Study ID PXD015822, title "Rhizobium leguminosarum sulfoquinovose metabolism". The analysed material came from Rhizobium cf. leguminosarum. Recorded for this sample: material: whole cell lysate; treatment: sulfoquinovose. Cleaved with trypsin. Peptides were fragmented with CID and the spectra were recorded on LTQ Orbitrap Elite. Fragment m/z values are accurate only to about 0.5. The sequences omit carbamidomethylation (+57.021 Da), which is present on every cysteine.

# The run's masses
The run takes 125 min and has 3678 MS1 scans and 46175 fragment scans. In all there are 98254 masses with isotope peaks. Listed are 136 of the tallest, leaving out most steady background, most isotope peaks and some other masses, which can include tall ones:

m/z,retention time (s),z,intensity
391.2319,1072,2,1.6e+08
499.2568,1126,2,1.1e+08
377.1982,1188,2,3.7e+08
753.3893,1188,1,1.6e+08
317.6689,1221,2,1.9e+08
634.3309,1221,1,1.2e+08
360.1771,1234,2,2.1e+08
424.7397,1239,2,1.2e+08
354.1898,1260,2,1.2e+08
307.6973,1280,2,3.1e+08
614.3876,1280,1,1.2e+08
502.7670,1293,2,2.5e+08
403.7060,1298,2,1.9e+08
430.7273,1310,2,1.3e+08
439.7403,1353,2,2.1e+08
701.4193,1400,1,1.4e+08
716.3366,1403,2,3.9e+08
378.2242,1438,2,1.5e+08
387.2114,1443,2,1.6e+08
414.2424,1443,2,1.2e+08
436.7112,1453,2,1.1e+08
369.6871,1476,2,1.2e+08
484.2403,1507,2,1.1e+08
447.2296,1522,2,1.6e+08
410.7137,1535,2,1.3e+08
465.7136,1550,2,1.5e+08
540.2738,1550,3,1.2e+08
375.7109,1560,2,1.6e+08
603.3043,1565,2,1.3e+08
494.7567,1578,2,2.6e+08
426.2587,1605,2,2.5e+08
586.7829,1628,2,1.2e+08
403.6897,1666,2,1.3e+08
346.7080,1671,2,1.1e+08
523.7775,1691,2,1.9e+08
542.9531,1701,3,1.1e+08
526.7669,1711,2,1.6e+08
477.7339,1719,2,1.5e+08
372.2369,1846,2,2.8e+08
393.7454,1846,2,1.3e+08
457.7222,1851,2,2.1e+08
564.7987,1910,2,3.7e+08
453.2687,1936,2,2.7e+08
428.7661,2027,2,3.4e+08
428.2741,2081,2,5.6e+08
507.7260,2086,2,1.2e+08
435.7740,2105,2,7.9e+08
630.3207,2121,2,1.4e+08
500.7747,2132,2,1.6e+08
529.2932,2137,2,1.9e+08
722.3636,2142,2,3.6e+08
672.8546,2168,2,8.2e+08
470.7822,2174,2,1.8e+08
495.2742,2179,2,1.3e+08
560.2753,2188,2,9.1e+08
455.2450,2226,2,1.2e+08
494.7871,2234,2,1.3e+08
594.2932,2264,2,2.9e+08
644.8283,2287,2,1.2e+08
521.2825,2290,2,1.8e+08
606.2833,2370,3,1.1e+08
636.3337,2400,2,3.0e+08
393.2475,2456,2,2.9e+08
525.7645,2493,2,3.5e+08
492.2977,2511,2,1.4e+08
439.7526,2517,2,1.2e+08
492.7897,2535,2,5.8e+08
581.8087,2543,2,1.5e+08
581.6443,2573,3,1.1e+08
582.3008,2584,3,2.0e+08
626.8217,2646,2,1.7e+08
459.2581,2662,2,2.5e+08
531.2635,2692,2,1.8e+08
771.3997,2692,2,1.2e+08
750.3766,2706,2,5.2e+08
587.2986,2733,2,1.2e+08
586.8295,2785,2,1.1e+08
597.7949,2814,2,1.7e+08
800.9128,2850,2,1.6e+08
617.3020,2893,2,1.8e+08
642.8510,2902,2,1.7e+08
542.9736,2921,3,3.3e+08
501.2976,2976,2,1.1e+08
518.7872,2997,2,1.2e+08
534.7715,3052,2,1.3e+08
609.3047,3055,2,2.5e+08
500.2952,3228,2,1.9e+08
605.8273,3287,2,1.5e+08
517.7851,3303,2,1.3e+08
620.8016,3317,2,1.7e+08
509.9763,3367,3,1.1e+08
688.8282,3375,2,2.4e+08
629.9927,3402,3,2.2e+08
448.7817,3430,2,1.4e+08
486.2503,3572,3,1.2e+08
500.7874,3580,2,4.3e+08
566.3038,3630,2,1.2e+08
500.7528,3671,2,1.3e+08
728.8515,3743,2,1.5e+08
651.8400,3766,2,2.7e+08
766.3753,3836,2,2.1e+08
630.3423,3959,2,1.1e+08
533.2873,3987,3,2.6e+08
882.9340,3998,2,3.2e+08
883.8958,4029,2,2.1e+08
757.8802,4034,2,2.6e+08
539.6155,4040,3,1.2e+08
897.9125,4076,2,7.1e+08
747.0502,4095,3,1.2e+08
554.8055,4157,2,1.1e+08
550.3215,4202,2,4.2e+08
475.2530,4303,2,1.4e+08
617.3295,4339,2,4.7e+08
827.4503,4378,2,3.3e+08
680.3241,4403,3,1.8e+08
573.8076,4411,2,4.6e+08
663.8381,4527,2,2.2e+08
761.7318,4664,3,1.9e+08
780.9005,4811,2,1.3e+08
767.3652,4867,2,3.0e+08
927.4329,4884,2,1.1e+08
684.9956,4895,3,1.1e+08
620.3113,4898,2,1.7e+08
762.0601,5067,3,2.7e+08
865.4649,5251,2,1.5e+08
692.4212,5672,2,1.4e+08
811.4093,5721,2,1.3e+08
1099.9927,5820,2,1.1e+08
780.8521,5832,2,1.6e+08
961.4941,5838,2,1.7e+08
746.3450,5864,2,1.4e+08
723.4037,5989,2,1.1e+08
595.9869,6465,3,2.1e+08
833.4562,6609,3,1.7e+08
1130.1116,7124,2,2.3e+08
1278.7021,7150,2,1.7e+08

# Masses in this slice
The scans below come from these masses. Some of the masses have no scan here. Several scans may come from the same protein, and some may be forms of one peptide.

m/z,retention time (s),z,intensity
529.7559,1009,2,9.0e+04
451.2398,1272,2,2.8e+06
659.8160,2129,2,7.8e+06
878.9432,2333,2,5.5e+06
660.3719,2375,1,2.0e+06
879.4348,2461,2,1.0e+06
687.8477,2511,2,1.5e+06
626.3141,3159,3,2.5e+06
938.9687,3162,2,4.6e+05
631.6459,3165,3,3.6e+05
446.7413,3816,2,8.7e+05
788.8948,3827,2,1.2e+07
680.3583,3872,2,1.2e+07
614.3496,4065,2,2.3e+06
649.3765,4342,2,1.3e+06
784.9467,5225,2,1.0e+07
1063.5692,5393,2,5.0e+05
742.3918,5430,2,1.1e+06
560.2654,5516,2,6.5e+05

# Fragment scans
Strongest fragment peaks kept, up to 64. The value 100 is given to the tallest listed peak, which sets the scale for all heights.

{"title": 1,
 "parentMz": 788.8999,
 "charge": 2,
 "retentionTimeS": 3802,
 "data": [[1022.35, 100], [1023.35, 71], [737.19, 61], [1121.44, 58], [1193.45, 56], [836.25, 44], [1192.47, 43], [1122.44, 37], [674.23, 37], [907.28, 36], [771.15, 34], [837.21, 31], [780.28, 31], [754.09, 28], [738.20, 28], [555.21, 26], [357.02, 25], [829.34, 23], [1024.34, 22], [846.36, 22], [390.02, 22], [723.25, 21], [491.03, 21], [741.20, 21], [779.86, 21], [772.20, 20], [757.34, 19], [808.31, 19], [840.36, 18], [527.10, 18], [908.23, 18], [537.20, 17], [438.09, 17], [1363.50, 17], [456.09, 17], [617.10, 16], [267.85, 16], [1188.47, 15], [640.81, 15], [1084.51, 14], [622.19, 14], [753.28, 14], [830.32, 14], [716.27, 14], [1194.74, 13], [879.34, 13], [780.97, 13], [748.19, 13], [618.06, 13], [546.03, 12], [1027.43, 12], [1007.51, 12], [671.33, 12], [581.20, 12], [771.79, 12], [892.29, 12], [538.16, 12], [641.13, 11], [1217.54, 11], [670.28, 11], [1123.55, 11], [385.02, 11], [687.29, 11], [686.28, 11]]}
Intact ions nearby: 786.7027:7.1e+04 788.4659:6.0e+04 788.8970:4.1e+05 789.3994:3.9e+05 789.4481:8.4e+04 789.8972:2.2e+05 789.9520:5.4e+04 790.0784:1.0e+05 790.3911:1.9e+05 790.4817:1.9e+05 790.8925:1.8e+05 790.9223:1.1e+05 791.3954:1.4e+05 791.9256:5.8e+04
Putative peptide: LTAVAVDAVDMTGADK (99%)
Assigned peaks: 385.02 [b4], 390.02 [y4], 438.09 [b5-H2O], 456.09 [b5], 491.03 [y5], 537.20 [b6-H2O], 555.21 [b6], 622.19 [y6], 670.28 [b7], 723.25 [b8-H2O], 737.19 [y7], 738.20 [y7 isotope], 741.20 [b8], 779.86 [precursor-H2O++], 836.25 [y8], 840.36 [b9], 907.28 [y9], 908.23 [y9 isotope], 1022.35 [y10], 1023.35 [y10 isotope], 1121.44 [y11], 1122.44 [y11 isotope], 1192.47 [y12]

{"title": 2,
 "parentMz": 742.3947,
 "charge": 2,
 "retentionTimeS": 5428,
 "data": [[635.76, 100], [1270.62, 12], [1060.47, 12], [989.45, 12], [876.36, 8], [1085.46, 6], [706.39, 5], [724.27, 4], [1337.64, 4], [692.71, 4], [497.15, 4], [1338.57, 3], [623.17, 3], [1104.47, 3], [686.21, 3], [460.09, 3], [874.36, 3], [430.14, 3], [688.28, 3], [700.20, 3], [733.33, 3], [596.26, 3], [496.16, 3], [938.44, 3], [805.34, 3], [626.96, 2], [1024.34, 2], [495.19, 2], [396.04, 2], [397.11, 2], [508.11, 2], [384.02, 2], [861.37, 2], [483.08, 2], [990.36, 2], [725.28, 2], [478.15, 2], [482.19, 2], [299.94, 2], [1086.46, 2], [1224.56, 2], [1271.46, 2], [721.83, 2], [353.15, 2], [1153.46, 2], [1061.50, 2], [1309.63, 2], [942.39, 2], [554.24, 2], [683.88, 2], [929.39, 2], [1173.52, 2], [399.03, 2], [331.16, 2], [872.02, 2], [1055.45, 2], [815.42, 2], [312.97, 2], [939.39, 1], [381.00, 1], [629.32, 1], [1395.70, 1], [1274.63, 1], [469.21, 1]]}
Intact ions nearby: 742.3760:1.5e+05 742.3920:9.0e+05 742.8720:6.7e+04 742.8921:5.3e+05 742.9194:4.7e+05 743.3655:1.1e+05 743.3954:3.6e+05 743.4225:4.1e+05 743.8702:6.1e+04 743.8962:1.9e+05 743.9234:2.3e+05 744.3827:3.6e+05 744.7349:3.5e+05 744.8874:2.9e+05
Putative peptide: VNPLADWDLEAIK (50%); or VNPLADWDIEAIK (50%)
I/L variants: identical fragment masses.
Assigned peaks (best match): 460.09 [y4], 635.76 [y11++], 688.28 [y6], 692.71 [y12++], 733.33 [precursor-H2O++], 874.36 [y7], 989.45 [y8], 990.36 [y8 isotope], 1024.34 [b9], 1060.47 [y9], 1061.50 [y9 isotope], 1224.56 [b11], 1270.62 [y11], 1271.46 [y11 isotope], 1337.64 [b12], 1338.57 [b12 isotope]

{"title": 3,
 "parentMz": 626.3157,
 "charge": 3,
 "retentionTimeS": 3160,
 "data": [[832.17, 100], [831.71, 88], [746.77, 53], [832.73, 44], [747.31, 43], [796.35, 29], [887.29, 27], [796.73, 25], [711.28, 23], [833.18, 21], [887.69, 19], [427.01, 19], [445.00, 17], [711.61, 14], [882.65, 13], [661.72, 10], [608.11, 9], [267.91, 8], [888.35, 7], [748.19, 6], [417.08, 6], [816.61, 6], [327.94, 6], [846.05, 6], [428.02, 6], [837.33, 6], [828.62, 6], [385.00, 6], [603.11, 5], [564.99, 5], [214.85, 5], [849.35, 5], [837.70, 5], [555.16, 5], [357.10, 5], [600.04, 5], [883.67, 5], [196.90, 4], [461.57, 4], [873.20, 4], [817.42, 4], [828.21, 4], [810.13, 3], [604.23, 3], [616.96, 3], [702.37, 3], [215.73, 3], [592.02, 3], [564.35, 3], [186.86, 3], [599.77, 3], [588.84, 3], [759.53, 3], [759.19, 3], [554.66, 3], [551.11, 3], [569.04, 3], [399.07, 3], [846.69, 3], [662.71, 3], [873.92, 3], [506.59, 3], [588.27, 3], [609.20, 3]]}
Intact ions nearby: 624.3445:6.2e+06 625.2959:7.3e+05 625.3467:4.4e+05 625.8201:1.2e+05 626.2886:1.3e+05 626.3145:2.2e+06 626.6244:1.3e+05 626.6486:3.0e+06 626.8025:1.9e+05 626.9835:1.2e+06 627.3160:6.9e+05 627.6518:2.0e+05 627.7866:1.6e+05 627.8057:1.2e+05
Putative peptide: LTAVAVDAVDMTGADKDGK (99%)
Assigned peaks: 661.72 [y13++], 711.28 [y14++], 746.77 [y15++], 796.35 [y16++], 832.17 [y17++], 882.65 [y18++]

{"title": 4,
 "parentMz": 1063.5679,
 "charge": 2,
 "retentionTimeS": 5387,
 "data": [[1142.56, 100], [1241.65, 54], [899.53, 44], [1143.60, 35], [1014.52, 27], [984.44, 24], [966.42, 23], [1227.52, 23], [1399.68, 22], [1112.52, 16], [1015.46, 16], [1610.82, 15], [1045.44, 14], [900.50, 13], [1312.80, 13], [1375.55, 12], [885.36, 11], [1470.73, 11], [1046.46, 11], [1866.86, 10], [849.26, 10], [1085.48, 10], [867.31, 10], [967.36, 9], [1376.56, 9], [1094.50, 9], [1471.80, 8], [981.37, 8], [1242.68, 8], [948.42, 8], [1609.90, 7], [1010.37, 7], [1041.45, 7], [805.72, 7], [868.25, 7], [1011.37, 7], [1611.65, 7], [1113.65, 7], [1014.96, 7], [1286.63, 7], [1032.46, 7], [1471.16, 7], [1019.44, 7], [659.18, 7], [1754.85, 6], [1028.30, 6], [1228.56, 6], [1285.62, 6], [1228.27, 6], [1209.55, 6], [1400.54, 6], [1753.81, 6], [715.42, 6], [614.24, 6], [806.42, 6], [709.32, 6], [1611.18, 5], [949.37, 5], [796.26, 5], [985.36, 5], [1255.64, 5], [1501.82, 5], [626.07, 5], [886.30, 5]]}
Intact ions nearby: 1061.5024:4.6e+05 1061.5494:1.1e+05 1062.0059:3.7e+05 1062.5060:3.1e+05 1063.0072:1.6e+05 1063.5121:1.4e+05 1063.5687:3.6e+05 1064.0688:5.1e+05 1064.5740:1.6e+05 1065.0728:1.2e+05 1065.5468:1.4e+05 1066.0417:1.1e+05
Putative peptide: SGPVDTVASAVGADPSTQILLK (99%)
Assigned peaks: 614.24 [y5], 709.32 [b8-H2O], 715.42 [y6], 796.26 [b9-H2O], 867.31 [b10-H2O], 885.36 [b10], 886.30 [b10 isotope], 899.53 [y8], 900.50 [y8 isotope], 966.42 [b11-H2O], 967.36 [b11-H2O isotope], 984.44 [b11], 985.36 [b11 isotope], 1014.52 [y9], 1041.45 [b12], 1085.48 [y10], 1094.50 [b13-H2O], 1112.52 [b13], 1113.65 [b13 isotope], 1142.56 [y11], 1143.60 [y11 isotope], 1209.55 [b14-H2O], 1227.52 [b14], 1241.65 [y12], 1242.68 [y12 isotope], 1312.80 [y13], 1399.68 [y14], 1400.54 [y14 isotope], 1470.73 [y15], 1753.81 [b19], 1754.85 [b19 isotope], 1866.86 [b20]

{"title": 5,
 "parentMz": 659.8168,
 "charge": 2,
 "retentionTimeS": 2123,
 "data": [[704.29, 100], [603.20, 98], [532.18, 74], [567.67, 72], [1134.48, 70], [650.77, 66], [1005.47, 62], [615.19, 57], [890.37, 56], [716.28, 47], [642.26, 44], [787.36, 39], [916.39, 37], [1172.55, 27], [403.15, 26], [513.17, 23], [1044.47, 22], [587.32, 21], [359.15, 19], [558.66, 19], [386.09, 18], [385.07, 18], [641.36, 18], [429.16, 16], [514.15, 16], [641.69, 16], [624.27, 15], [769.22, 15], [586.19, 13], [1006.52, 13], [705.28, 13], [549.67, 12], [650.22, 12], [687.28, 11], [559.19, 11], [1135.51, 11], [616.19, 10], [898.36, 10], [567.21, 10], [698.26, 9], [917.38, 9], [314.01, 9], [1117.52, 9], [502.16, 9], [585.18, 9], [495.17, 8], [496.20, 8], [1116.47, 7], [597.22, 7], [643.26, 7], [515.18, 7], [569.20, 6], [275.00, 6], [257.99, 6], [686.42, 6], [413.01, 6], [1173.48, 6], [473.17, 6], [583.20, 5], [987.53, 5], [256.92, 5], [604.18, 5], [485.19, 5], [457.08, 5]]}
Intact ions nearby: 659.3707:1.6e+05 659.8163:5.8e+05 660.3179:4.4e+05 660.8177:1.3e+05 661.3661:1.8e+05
Putative peptide: ALEDWTAEQQK (50%); or AIEDWTAEQQK (50%)
I/L variants: identical fragment masses.
Assigned peaks (best match): 275.00 [y2], 314.01 [b3], 386.09 [y3-NH3], 403.15 [y3], 429.16 [b4], 532.18 [y4], 567.67 [y9++], 597.22 [b5-H2O], 603.20 [y5], 604.18 [y5 isotope], 615.19 [b5], 616.19 [b5 isotope], 624.27 [y10++], 650.77 [precursor-H2O++], 686.42 [y6-H2O], 687.28 [y6-NH3], 698.26 [b6-H2O], 704.29 [y6], 705.28 [y6 isotope], 716.28 [b6], 769.22 [b7-H2O], 787.36 [b7], 890.37 [y7], 898.36 [b8-H2O], 916.39 [b8], 917.38 [b8 isotope], 987.53 [y8-H2O], 1005.47 [y8], 1006.52 [y8 isotope], 1044.47 [b9], 1116.47 [y9-H2O], 1134.48 [y9], 1135.51 [y9 isotope], 1172.55 [b10], 1173.48 [b10 isotope]

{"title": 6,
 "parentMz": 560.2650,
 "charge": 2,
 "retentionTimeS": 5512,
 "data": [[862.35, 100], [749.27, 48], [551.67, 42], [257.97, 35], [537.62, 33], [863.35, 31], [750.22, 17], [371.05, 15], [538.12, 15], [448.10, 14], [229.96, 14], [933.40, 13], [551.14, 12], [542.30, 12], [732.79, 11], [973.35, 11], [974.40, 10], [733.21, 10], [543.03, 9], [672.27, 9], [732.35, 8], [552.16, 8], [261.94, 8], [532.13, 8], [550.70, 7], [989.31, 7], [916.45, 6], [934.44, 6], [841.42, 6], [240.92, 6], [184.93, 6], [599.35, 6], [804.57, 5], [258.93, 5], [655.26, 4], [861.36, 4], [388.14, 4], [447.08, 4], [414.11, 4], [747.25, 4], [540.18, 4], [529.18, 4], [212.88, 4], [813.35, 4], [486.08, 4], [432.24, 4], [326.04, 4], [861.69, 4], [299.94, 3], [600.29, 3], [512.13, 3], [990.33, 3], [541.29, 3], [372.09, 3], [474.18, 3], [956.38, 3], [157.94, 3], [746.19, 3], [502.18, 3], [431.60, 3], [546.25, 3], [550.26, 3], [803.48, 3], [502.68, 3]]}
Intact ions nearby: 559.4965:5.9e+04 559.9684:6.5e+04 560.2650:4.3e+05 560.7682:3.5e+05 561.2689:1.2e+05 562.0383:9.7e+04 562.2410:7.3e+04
Putative peptide: WALWDWDK (99%)
Assigned peaks: 229.96 [a2], 257.97 [b2], 261.94 [y2], 371.05 [b3], 372.09 [b3 isotope], 431.60 [y6++], 448.10 [y3], 529.18 [a4], 546.25 [y4-NH3], 551.67 [precursor-H2O++], 672.27 [b5], 749.27 [y5], 750.22 [y5 isotope], 862.35 [y6], 863.35 [y6 isotope], 916.45 [y7-NH3], 933.40 [y7], 934.44 [y7 isotope], 973.35 [b7]

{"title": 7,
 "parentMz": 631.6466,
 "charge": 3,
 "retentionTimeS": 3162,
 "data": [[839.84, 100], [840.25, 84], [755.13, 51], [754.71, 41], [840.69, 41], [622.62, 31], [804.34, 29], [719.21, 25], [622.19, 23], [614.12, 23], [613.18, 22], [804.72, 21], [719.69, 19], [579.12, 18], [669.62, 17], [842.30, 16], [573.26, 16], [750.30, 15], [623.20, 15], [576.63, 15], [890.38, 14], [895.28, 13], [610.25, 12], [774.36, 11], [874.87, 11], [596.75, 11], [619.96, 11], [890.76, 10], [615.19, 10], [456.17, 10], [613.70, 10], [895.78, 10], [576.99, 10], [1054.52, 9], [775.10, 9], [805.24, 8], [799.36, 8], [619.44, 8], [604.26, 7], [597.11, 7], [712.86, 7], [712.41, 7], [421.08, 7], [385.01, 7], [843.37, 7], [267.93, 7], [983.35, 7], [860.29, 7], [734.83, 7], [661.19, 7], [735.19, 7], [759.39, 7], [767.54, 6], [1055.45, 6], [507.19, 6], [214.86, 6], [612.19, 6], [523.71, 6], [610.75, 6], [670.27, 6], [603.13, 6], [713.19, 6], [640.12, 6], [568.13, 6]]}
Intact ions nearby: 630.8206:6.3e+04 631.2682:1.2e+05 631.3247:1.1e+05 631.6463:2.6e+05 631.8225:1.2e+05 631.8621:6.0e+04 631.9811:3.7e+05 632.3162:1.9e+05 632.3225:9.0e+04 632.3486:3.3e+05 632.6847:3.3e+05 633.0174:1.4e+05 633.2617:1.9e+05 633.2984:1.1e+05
Relative to scan 3, this peptide measures about 15.99 Da heavier. Moved by the same mass, divided by the ion's charge: scan 3's y13++ to 669.62, y14++ to 719.21, y15++ to 755.13, y16++ to 804.34, y17++ to 839.84.
Putative peptide: LTAVAVDAVDM(+15.99)TGADKDGK (99%)
Assigned peaks: 456.17 [b5], 576.63 [y11++], 612.19 [y12++], 669.62 [y13++], 719.21 [y14++], 755.13 [y15++], 774.36 [y8-NH3], 804.34 [y16++], 839.84 [y17++], 890.38 [y18++]

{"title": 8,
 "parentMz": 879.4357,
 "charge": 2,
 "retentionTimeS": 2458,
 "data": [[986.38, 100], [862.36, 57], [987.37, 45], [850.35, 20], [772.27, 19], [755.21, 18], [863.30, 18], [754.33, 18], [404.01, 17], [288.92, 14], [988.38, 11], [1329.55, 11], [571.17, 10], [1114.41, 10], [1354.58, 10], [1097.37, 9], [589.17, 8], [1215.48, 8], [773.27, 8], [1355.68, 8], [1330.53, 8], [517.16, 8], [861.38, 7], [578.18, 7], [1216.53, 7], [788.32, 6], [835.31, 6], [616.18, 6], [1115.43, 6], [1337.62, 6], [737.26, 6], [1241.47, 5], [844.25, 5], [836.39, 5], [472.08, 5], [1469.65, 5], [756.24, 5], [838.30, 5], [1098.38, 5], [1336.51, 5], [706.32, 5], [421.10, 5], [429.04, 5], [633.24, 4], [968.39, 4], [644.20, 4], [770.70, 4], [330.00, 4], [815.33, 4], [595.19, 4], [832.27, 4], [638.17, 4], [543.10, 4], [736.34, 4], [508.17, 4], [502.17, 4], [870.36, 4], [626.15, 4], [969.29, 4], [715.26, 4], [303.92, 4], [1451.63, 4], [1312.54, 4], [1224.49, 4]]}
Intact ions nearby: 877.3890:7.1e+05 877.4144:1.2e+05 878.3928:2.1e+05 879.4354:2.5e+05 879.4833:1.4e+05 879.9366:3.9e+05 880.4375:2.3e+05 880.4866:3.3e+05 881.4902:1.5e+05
Putative peptide: VTEVNTQPTGDVLN(+0.98)NR (95%)
Assigned peaks: 288.92 [y2], 330.00 [b3], 404.01 [y3], 429.04 [b4], 517.16 [y4], 543.10 [b5], 626.15 [b6-H2O], 644.20 [b6], 754.33 [b7-H2O], 755.21 [b7-NH3], 756.24 [b7-NH3 isotope], 772.27 [b7], 773.27 [b7 isotope], 788.32 [y7], 870.36 [precursor-H2O++], 968.39 [y9-H2O], 986.38 [y9], 987.37 [y9 isotope], 1097.37 [y10-NH3], 1098.38 [y10-NH3 isotope], 1114.41 [y10], 1115.43 [y10 isotope], 1215.48 [y11], 1216.53 [y11 isotope], 1224.49 [b12-NH3], 1241.47 [b12], 1312.54 [y12-NH3], 1329.55 [y12], 1330.53 [y12 isotope], 1336.51 [b13-H2O], 1337.62 [b13-NH3], 1354.58 [b13], 1355.68 [b13 isotope], 1451.63 [b14-H2O], 1469.65 [b14]

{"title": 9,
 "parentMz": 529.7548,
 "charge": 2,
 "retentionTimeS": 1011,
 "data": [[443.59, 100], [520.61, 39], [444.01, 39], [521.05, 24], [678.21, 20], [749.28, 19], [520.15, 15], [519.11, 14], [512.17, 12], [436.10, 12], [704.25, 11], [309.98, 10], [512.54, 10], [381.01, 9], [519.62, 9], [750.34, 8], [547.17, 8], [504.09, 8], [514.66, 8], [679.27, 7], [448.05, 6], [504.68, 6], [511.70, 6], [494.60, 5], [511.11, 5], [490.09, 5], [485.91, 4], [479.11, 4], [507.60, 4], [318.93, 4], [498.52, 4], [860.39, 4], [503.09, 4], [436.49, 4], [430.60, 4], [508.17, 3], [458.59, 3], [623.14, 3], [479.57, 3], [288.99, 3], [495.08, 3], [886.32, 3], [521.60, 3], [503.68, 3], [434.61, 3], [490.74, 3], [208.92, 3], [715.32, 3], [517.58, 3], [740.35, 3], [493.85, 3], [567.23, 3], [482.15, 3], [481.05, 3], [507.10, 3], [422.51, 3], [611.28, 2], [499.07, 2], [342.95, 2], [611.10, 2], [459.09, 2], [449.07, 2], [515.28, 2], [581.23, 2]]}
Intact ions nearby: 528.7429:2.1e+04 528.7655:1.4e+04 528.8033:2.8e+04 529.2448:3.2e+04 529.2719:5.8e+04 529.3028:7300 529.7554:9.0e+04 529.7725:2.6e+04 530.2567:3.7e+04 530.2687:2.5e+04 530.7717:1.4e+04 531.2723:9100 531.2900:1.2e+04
Putative peptide: TAHAMVESGR (99%)
Assigned peaks: 309.98 [b3], 318.93 [y3], 381.01 [b4], 443.59 [y8++], 448.05 [y4], 449.07 [y4 isotope], 512.17 [b5], 520.61 [precursor-H2O++], 547.17 [y5], 611.28 [b6], 678.21 [y6], 679.27 [y6 isotope], 740.35 [b7], 749.28 [y7], 750.34 [y7 isotope], 886.32 [y8]

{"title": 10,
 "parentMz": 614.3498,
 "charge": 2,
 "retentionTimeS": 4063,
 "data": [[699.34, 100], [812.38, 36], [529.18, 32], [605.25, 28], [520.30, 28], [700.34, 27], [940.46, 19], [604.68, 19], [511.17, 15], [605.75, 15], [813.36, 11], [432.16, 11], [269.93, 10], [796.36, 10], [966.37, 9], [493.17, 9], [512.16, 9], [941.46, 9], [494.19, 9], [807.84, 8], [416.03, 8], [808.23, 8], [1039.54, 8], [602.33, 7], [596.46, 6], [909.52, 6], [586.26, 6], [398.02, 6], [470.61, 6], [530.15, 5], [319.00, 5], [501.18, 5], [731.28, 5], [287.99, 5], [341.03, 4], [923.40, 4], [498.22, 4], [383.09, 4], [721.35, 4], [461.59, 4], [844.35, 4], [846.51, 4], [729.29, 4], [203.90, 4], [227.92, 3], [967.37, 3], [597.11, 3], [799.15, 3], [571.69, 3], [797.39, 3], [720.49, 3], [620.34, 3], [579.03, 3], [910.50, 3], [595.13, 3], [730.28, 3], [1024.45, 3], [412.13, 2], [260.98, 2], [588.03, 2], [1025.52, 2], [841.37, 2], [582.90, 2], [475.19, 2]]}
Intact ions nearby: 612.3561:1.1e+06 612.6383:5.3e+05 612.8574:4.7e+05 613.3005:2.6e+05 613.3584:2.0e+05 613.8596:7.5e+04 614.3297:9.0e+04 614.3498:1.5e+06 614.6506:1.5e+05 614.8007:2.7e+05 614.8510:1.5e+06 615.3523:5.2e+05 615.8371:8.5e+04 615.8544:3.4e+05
Putative peptide: STVQLPGILDGK (99%)
Assigned peaks: 269.93 [b3-H2O], 287.99 [b3], 319.00 [y3], 416.03 [b4], 432.16 [y4], 501.18 [a5], 511.17 [b5-H2O], 520.30 [y10++], 529.18 [b5], 530.15 [b5 isotope], 602.33 [y6], 605.25 [precursor-H2O++], 699.34 [y7], 700.34 [y7 isotope], 796.36 [b8], 797.39 [b8 isotope], 812.38 [y8], 813.36 [y8 isotope], 909.52 [b9], 910.50 [b9 isotope], 923.40 [y9-NH3], 940.46 [y9], 941.46 [y9 isotope], 1024.45 [b10], 1039.54 [y10]

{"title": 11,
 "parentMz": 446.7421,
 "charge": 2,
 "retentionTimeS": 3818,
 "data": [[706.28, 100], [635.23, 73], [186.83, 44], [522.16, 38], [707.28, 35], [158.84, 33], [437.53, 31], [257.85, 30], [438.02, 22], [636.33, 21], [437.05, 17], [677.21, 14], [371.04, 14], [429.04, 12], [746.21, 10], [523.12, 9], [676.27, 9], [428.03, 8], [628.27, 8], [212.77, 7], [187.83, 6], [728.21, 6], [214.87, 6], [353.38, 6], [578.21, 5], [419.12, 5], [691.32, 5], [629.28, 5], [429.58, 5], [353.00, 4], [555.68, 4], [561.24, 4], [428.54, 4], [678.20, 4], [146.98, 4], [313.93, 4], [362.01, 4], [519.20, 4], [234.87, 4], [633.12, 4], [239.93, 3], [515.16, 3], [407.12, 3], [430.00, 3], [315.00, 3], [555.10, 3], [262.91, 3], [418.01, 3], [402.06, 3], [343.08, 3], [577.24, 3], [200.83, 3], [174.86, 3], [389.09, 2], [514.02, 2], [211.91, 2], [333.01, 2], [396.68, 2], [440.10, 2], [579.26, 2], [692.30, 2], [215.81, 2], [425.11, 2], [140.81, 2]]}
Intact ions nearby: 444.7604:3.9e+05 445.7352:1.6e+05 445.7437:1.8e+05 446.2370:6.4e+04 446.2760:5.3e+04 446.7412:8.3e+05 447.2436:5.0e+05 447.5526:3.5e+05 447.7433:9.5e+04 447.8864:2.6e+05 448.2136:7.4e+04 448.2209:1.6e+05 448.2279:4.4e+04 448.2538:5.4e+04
Putative peptide: DAALDFIK (99%)
Assigned peaks: 146.98 [y1], 158.84 [a2], 186.83 [b2], 239.93 [b3-H2O], 257.85 [b3], 343.08 [a4], 353.00 [b4-H2O], 371.04 [b4], 407.12 [y3], 437.53 [precursor-H2O++], 522.16 [y4], 523.12 [y4 isotope], 633.12 [b6], 635.23 [y5], 636.33 [y5 isotope], 706.28 [y6], 707.28 [y6 isotope], 728.21 [b7-H2O], 746.21 [b7]

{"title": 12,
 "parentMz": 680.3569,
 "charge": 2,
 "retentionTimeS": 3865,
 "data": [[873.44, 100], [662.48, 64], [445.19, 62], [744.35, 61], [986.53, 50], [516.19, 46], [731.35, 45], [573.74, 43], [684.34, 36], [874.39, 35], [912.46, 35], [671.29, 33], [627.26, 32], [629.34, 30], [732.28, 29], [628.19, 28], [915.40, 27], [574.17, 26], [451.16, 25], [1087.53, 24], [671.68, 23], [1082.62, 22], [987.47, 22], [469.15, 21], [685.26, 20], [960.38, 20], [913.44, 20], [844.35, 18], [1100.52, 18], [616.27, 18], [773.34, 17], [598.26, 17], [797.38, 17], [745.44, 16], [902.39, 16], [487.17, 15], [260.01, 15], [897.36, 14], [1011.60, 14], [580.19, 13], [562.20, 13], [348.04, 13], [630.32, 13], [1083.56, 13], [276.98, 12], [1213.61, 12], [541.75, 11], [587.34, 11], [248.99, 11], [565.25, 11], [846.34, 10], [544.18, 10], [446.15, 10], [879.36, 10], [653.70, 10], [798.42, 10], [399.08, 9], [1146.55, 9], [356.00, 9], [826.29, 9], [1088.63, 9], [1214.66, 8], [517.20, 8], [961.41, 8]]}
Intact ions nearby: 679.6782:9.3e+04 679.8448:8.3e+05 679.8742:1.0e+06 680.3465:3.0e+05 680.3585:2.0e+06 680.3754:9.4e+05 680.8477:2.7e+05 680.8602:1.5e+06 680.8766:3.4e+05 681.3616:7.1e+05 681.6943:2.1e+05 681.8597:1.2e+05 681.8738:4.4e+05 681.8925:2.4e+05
Putative peptide: AGGSTLEDIAGQLK (99%)
Assigned peaks: 260.01 [y2], 445.19 [y4], 446.15 [y4 isotope], 469.15 [b6-H2O], 487.17 [b6], 516.19 [y5], 517.20 [y5 isotope], 598.26 [b7-H2O], 616.27 [b7], 629.34 [y6], 630.32 [y6 isotope], 671.29 [precursor-H2O++], 731.35 [b8], 744.35 [y7], 745.44 [y7 isotope], 826.29 [b9-H2O], 844.35 [b9], 873.44 [y8], 874.39 [y8 isotope], 897.36 [b10-H2O], 915.40 [b10], 986.53 [y9], 987.47 [y9 isotope], 1087.53 [y10], 1088.63 [y10 isotope], 1100.52 [b12], 1213.61 [b13 or y12-H2O]

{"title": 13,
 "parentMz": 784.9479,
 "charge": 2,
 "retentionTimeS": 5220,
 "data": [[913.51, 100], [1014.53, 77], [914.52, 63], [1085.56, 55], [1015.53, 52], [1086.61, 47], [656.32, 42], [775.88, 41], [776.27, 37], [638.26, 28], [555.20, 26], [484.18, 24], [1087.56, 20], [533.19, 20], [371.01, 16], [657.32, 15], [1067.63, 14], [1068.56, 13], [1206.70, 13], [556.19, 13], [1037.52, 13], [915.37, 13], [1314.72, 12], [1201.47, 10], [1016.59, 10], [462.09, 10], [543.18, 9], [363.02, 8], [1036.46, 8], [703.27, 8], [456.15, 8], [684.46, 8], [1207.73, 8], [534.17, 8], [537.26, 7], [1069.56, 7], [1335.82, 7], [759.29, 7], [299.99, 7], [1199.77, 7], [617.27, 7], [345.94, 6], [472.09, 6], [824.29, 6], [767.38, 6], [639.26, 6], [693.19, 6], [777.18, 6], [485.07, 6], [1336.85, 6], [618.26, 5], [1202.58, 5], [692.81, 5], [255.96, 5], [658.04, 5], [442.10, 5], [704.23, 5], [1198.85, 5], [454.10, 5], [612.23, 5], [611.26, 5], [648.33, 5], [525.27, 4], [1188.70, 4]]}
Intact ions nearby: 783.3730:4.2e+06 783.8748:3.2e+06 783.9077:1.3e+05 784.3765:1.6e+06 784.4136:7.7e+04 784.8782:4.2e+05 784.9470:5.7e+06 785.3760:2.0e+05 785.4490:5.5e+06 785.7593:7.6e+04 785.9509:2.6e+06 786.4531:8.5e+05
Putative peptide: ALADIATPLGIAVESK (99%)
Assigned peaks: 363.02 [y3], 371.01 [b4], 456.15 [a5], 462.09 [y4], 484.18 [b5], 485.07 [b5 isotope], 533.19 [y5], 534.17 [y5 isotope], 537.26 [b6-H2O], 543.18 [y11++], 555.20 [b6], 638.26 [b7-H2O], 648.33 [y13-H2O++], 656.32 [b7], 657.32 [b7 isotope], 692.81 [y14++], 703.27 [y7], 775.88 [precursor-H2O++], 913.51 [y9], 914.52 [y9 isotope], 1014.53 [y10], 1015.53 [y10 isotope], 1036.46 [b11], 1067.63 [y11-H2O], 1085.56 [y11], 1086.61 [y11 isotope], 1188.70 [b13-H2O], 1206.70 [b13], 1207.73 [b13 isotope], 1335.82 [b14], 1336.85 [b14 isotope]

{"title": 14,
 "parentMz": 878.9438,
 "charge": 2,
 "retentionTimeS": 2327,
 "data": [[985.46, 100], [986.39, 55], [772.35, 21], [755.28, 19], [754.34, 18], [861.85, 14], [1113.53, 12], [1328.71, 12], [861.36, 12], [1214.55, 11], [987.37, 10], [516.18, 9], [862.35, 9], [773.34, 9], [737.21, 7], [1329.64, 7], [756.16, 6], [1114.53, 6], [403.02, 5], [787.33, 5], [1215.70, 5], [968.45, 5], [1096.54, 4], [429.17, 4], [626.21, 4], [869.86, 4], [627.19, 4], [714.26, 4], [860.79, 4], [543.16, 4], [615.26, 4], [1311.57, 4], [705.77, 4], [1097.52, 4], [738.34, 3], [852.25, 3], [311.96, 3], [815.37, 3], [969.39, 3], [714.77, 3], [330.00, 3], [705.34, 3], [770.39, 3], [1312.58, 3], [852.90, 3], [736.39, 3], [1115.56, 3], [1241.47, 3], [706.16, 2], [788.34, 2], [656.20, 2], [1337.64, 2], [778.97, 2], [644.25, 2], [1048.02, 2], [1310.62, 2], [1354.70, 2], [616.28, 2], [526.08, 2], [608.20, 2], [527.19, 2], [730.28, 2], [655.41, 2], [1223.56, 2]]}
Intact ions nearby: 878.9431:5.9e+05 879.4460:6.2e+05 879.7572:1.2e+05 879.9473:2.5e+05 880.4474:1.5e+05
Relative to scan 8, this peptide measures about 0.98 Da lighter. Shared peaks include that scan's b3, b4, b5, b6, b7, b12 and b13.
Putative peptide: VTEVNTQPTGDVLNNR (99%)
Assigned peaks: 330.00 [b3], 403.02 [y3], 429.17 [b4], 516.18 [y4], 543.16 [b5], 615.26 [y5], 626.21 [b6-H2O], 644.25 [b6], 730.28 [y6], 754.34 [b7-H2O], 755.28 [b7-NH3], 756.16 [b7-NH3 isotope], 772.35 [b7], 773.34 [b7 isotope], 778.97 [y14++], 787.33 [y7], 788.34 [y7 isotope], 869.86 [precursor-H2O++], 968.45 [y9-NH3], 969.39 [y9-NH3 isotope], 985.46 [y9], 986.39 [y9 isotope], 1096.54 [y10-NH3], 1097.52 [y10-NH3 isotope], 1113.53 [y10], 1214.55 [y11], 1215.70 [y11 isotope], 1223.56 [b12-H2O], 1241.47 [b12], 1310.62 [y12-H2O], 1311.57 [y12-NH3], 1312.58 [y12-NH3 isotope], 1328.71 [y12], 1329.64 [y12 isotope], 1337.64 [b13-NH3], 1354.70 [b13]

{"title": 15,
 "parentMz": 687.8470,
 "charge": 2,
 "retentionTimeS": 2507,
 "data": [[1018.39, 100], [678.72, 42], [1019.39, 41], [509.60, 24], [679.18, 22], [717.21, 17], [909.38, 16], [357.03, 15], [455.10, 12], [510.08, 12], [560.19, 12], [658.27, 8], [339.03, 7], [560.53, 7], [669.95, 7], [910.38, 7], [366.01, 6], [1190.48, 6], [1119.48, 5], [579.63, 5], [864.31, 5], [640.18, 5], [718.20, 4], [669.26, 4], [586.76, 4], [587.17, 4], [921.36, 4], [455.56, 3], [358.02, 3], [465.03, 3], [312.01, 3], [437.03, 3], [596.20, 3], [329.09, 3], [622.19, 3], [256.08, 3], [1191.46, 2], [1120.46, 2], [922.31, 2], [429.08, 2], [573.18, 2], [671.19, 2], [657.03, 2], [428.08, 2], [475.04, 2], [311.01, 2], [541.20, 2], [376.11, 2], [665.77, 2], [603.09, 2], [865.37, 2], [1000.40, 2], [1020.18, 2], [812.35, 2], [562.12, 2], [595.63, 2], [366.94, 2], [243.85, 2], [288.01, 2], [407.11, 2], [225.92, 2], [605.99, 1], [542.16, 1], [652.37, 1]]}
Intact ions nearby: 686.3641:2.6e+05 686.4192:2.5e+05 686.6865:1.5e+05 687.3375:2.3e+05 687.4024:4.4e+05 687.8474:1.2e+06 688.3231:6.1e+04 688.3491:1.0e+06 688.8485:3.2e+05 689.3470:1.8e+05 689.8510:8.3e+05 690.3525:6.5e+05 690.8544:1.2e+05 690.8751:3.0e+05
Putative peptide: IAATPGFPEDAASK (99%)
Assigned peaks: 256.08 [b3], 329.09 [a4], 339.03 [b4-H2O], 357.03 [b4], 358.02 [b4 isotope], 376.11 [y4], 509.60 [y10++], 560.19 [y11++], 603.09 [y6-NH3], 640.18 [b7-H2O], 658.27 [b7], 678.72 [precursor-H2O++], 717.21 [y7], 718.20 [y7 isotope], 864.31 [y8], 865.37 [y8 isotope], 921.36 [y9], 922.31 [y9 isotope], 1000.40 [y10-H2O], 1018.39 [y10], 1019.39 [y10 isotope], 1119.48 [y11], 1120.46 [y11 isotope], 1190.48 [y12], 1191.46 [y12 isotope]

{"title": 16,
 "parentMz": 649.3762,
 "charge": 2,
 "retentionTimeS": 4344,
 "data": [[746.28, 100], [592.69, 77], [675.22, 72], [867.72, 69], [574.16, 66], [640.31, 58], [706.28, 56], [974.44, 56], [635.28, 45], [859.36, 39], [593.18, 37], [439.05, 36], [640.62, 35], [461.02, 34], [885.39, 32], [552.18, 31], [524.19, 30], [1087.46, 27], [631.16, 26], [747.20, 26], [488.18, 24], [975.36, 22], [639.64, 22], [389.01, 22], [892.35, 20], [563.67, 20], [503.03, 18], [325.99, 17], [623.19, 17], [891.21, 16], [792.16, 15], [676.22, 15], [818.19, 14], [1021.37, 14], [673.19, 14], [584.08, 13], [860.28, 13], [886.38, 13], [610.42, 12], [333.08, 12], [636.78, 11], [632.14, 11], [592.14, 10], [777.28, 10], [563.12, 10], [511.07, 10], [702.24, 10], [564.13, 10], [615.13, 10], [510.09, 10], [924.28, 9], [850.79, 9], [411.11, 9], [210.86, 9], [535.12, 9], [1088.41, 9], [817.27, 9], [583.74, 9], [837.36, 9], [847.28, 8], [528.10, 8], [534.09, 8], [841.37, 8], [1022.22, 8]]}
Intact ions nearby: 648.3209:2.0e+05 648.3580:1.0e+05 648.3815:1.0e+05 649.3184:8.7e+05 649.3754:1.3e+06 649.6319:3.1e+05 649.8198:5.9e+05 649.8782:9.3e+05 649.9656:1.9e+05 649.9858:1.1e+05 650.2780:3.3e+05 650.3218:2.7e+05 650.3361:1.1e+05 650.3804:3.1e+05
Putative peptide: LPIDIATLQTGR (99%)
Assigned peaks: 210.86 [b2], 333.08 [y3], 411.11 [a4], 439.05 [b4], 461.02 [y4], 524.19 [a5], 534.09 [b5-H2O], 552.18 [b5], 574.16 [y5], 592.69 [y11++], 623.19 [b6], 640.31 [precursor-H2O++], 675.22 [y6], 676.22 [y6 isotope], 706.28 [b7-H2O], 746.28 [y7], 747.20 [y7 isotope], 837.36 [b8], 841.37 [y8-H2O], 859.36 [y8], 860.28 [y8 isotope], 974.44 [y9], 975.36 [y9 isotope], 1087.46 [y10], 1088.41 [y10 isotope]

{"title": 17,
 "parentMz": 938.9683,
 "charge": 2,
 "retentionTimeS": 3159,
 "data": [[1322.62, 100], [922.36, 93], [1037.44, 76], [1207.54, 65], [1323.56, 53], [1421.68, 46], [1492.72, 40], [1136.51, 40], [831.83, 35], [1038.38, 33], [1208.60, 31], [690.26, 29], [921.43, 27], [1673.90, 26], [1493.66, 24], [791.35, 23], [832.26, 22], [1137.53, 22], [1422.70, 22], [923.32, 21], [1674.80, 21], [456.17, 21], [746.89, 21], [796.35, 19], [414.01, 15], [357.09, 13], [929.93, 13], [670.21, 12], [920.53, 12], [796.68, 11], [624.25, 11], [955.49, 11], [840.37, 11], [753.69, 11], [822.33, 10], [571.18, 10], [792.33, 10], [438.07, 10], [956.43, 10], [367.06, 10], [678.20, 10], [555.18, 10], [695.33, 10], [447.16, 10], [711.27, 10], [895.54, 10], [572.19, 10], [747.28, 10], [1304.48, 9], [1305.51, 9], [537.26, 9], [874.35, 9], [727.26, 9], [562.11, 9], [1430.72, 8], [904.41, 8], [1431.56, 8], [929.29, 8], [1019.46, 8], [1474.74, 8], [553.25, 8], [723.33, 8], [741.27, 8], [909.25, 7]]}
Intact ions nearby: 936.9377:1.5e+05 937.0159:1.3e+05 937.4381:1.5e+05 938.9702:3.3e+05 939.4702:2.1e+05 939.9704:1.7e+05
Same neutral mass as scan 3, at another charge and at about the same time. Recurring here: scan 3's y14++, y15++, y16++ and y17++.
Putative peptide: LTAVAVDAVDMTGADKDGK (99%)
Assigned peaks: 447.16 [y4], 456.17 [b5], 537.26 [b6-H2O], 555.18 [b6], 670.21 [b7], 690.26 [y7], 711.27 [y14++], 723.33 [b8-H2O], 741.27 [b8], 746.89 [y15++], 791.35 [y8], 792.33 [y8 isotope], 796.35 [y16++], 831.83 [y17++], 840.37 [b9], 904.41 [y9-H2O], 922.36 [y9], 923.32 [y9 isotope], 929.93 [precursor-H2O++], 955.49 [b10], 1019.46 [y10-H2O], 1037.44 [y10], 1038.38 [y10 isotope], 1136.51 [y11], 1137.53 [y11 isotope], 1207.54 [y12], 1208.60 [y12 isotope], 1322.62 [y13], 1323.56 [y13 isotope], 1421.68 [y14], 1422.70 [y14 isotope], 1430.72 [b15], 1431.56 [b15 isotope], 1474.74 [y15-H2O], 1492.72 [y15], 1493.66 [y15 isotope], 1673.90 [b17], 1674.80 [b17 isotope]

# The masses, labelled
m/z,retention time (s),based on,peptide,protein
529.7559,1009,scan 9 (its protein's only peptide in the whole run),TAHAMVESGR,Zinc-type alcohol dehydrogenase-like protein (A0A179BYJ0) (rests on one peptide)
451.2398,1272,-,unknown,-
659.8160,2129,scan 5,ALEDWTAEQQK (I or L uncertain),Parvulin-like PPIase (A0A7Y2RA60)
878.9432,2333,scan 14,VTEVNTQPTGDVLNNR,Parvulin-like PPIase (A0A7Y2RA60)
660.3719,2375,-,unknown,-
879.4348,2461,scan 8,VTEVNTQPTGDVLN(+0.98)NR,Parvulin-like PPIase (A0A7Y2RA60)
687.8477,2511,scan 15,IAATPGFPEDAASK,ABC transporter substrate-binding protein (A0A179BN73)
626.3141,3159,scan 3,LTAVAVDAVDMTGADKDGK,Parvulin-like PPIase (A0A7Y2RA60)
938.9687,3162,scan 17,LTAVAVDAVDMTGADKDGK,Parvulin-like PPIase (A0A7Y2RA60)
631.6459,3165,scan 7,LTAVAVDAVDM(+15.99)TGADKDGK,Parvulin-like PPIase (A0A7Y2RA60)
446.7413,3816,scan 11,DAALDFIK,ABC transporter substrate-binding protein (A0A179BN73)
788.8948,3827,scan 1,LTAVAVDAVDMTGADK,Parvulin-like PPIase (A0A7Y2RA60)
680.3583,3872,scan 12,AGGSTLEDIAGQLK,Parvulin-like PPIase (A0A7Y2RA60)
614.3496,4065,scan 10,STVQLPGILDGK,ABC transporter substrate-binding protein (A0A179BN73)
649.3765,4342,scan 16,LPIDIATLQTGR,Phosphoadenylyl-sulfate reductase (A0ACD5F7K7)
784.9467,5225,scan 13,ALADIATPLGIAVESK,Parvulin-like PPIase (A0A7Y2RA60)
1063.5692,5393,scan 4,SGPVDTVASAVGADPSTQILLK,Parvulin-like PPIase (A0A7Y2RA60)
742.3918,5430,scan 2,VNPLADWDLEAIK (I or L uncertain),Phosphoadenylyl-sulfate reductase (A0ACD5F7K7)
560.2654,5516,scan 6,WALWDWDK,ABC transporter substrate-binding protein (A0A179BN73)

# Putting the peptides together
- Scans 1, 3, 4, 5, 7, 8, 12, 13, 14 and 17: 7 peptides of Parvulin-like PPIase (HLI17_27225, A0A7Y2RA60, Rhizobium laguerreae). These scans cover residues 396-428, 485-495, 514-529 and 551-588 of its 630 residues.
- Scans 2 and 16: 2 peptides of Phosphoadenylyl-sulfate reductase (A4A59_004755, A0ACD5F7K7, Rhizobium leguminosarum). These scans cover residues 58-69 and 169-181 of its 246 residues.
- Scans 6, 10, 11 and 15: 4 peptides of ABC transporter substrate-binding protein (A4U53_04190, A0A179BN73, Rhizobium leguminosarum). These scans cover residues 37-44, 201-212, 321-328 and 357-370 of its 424 residues.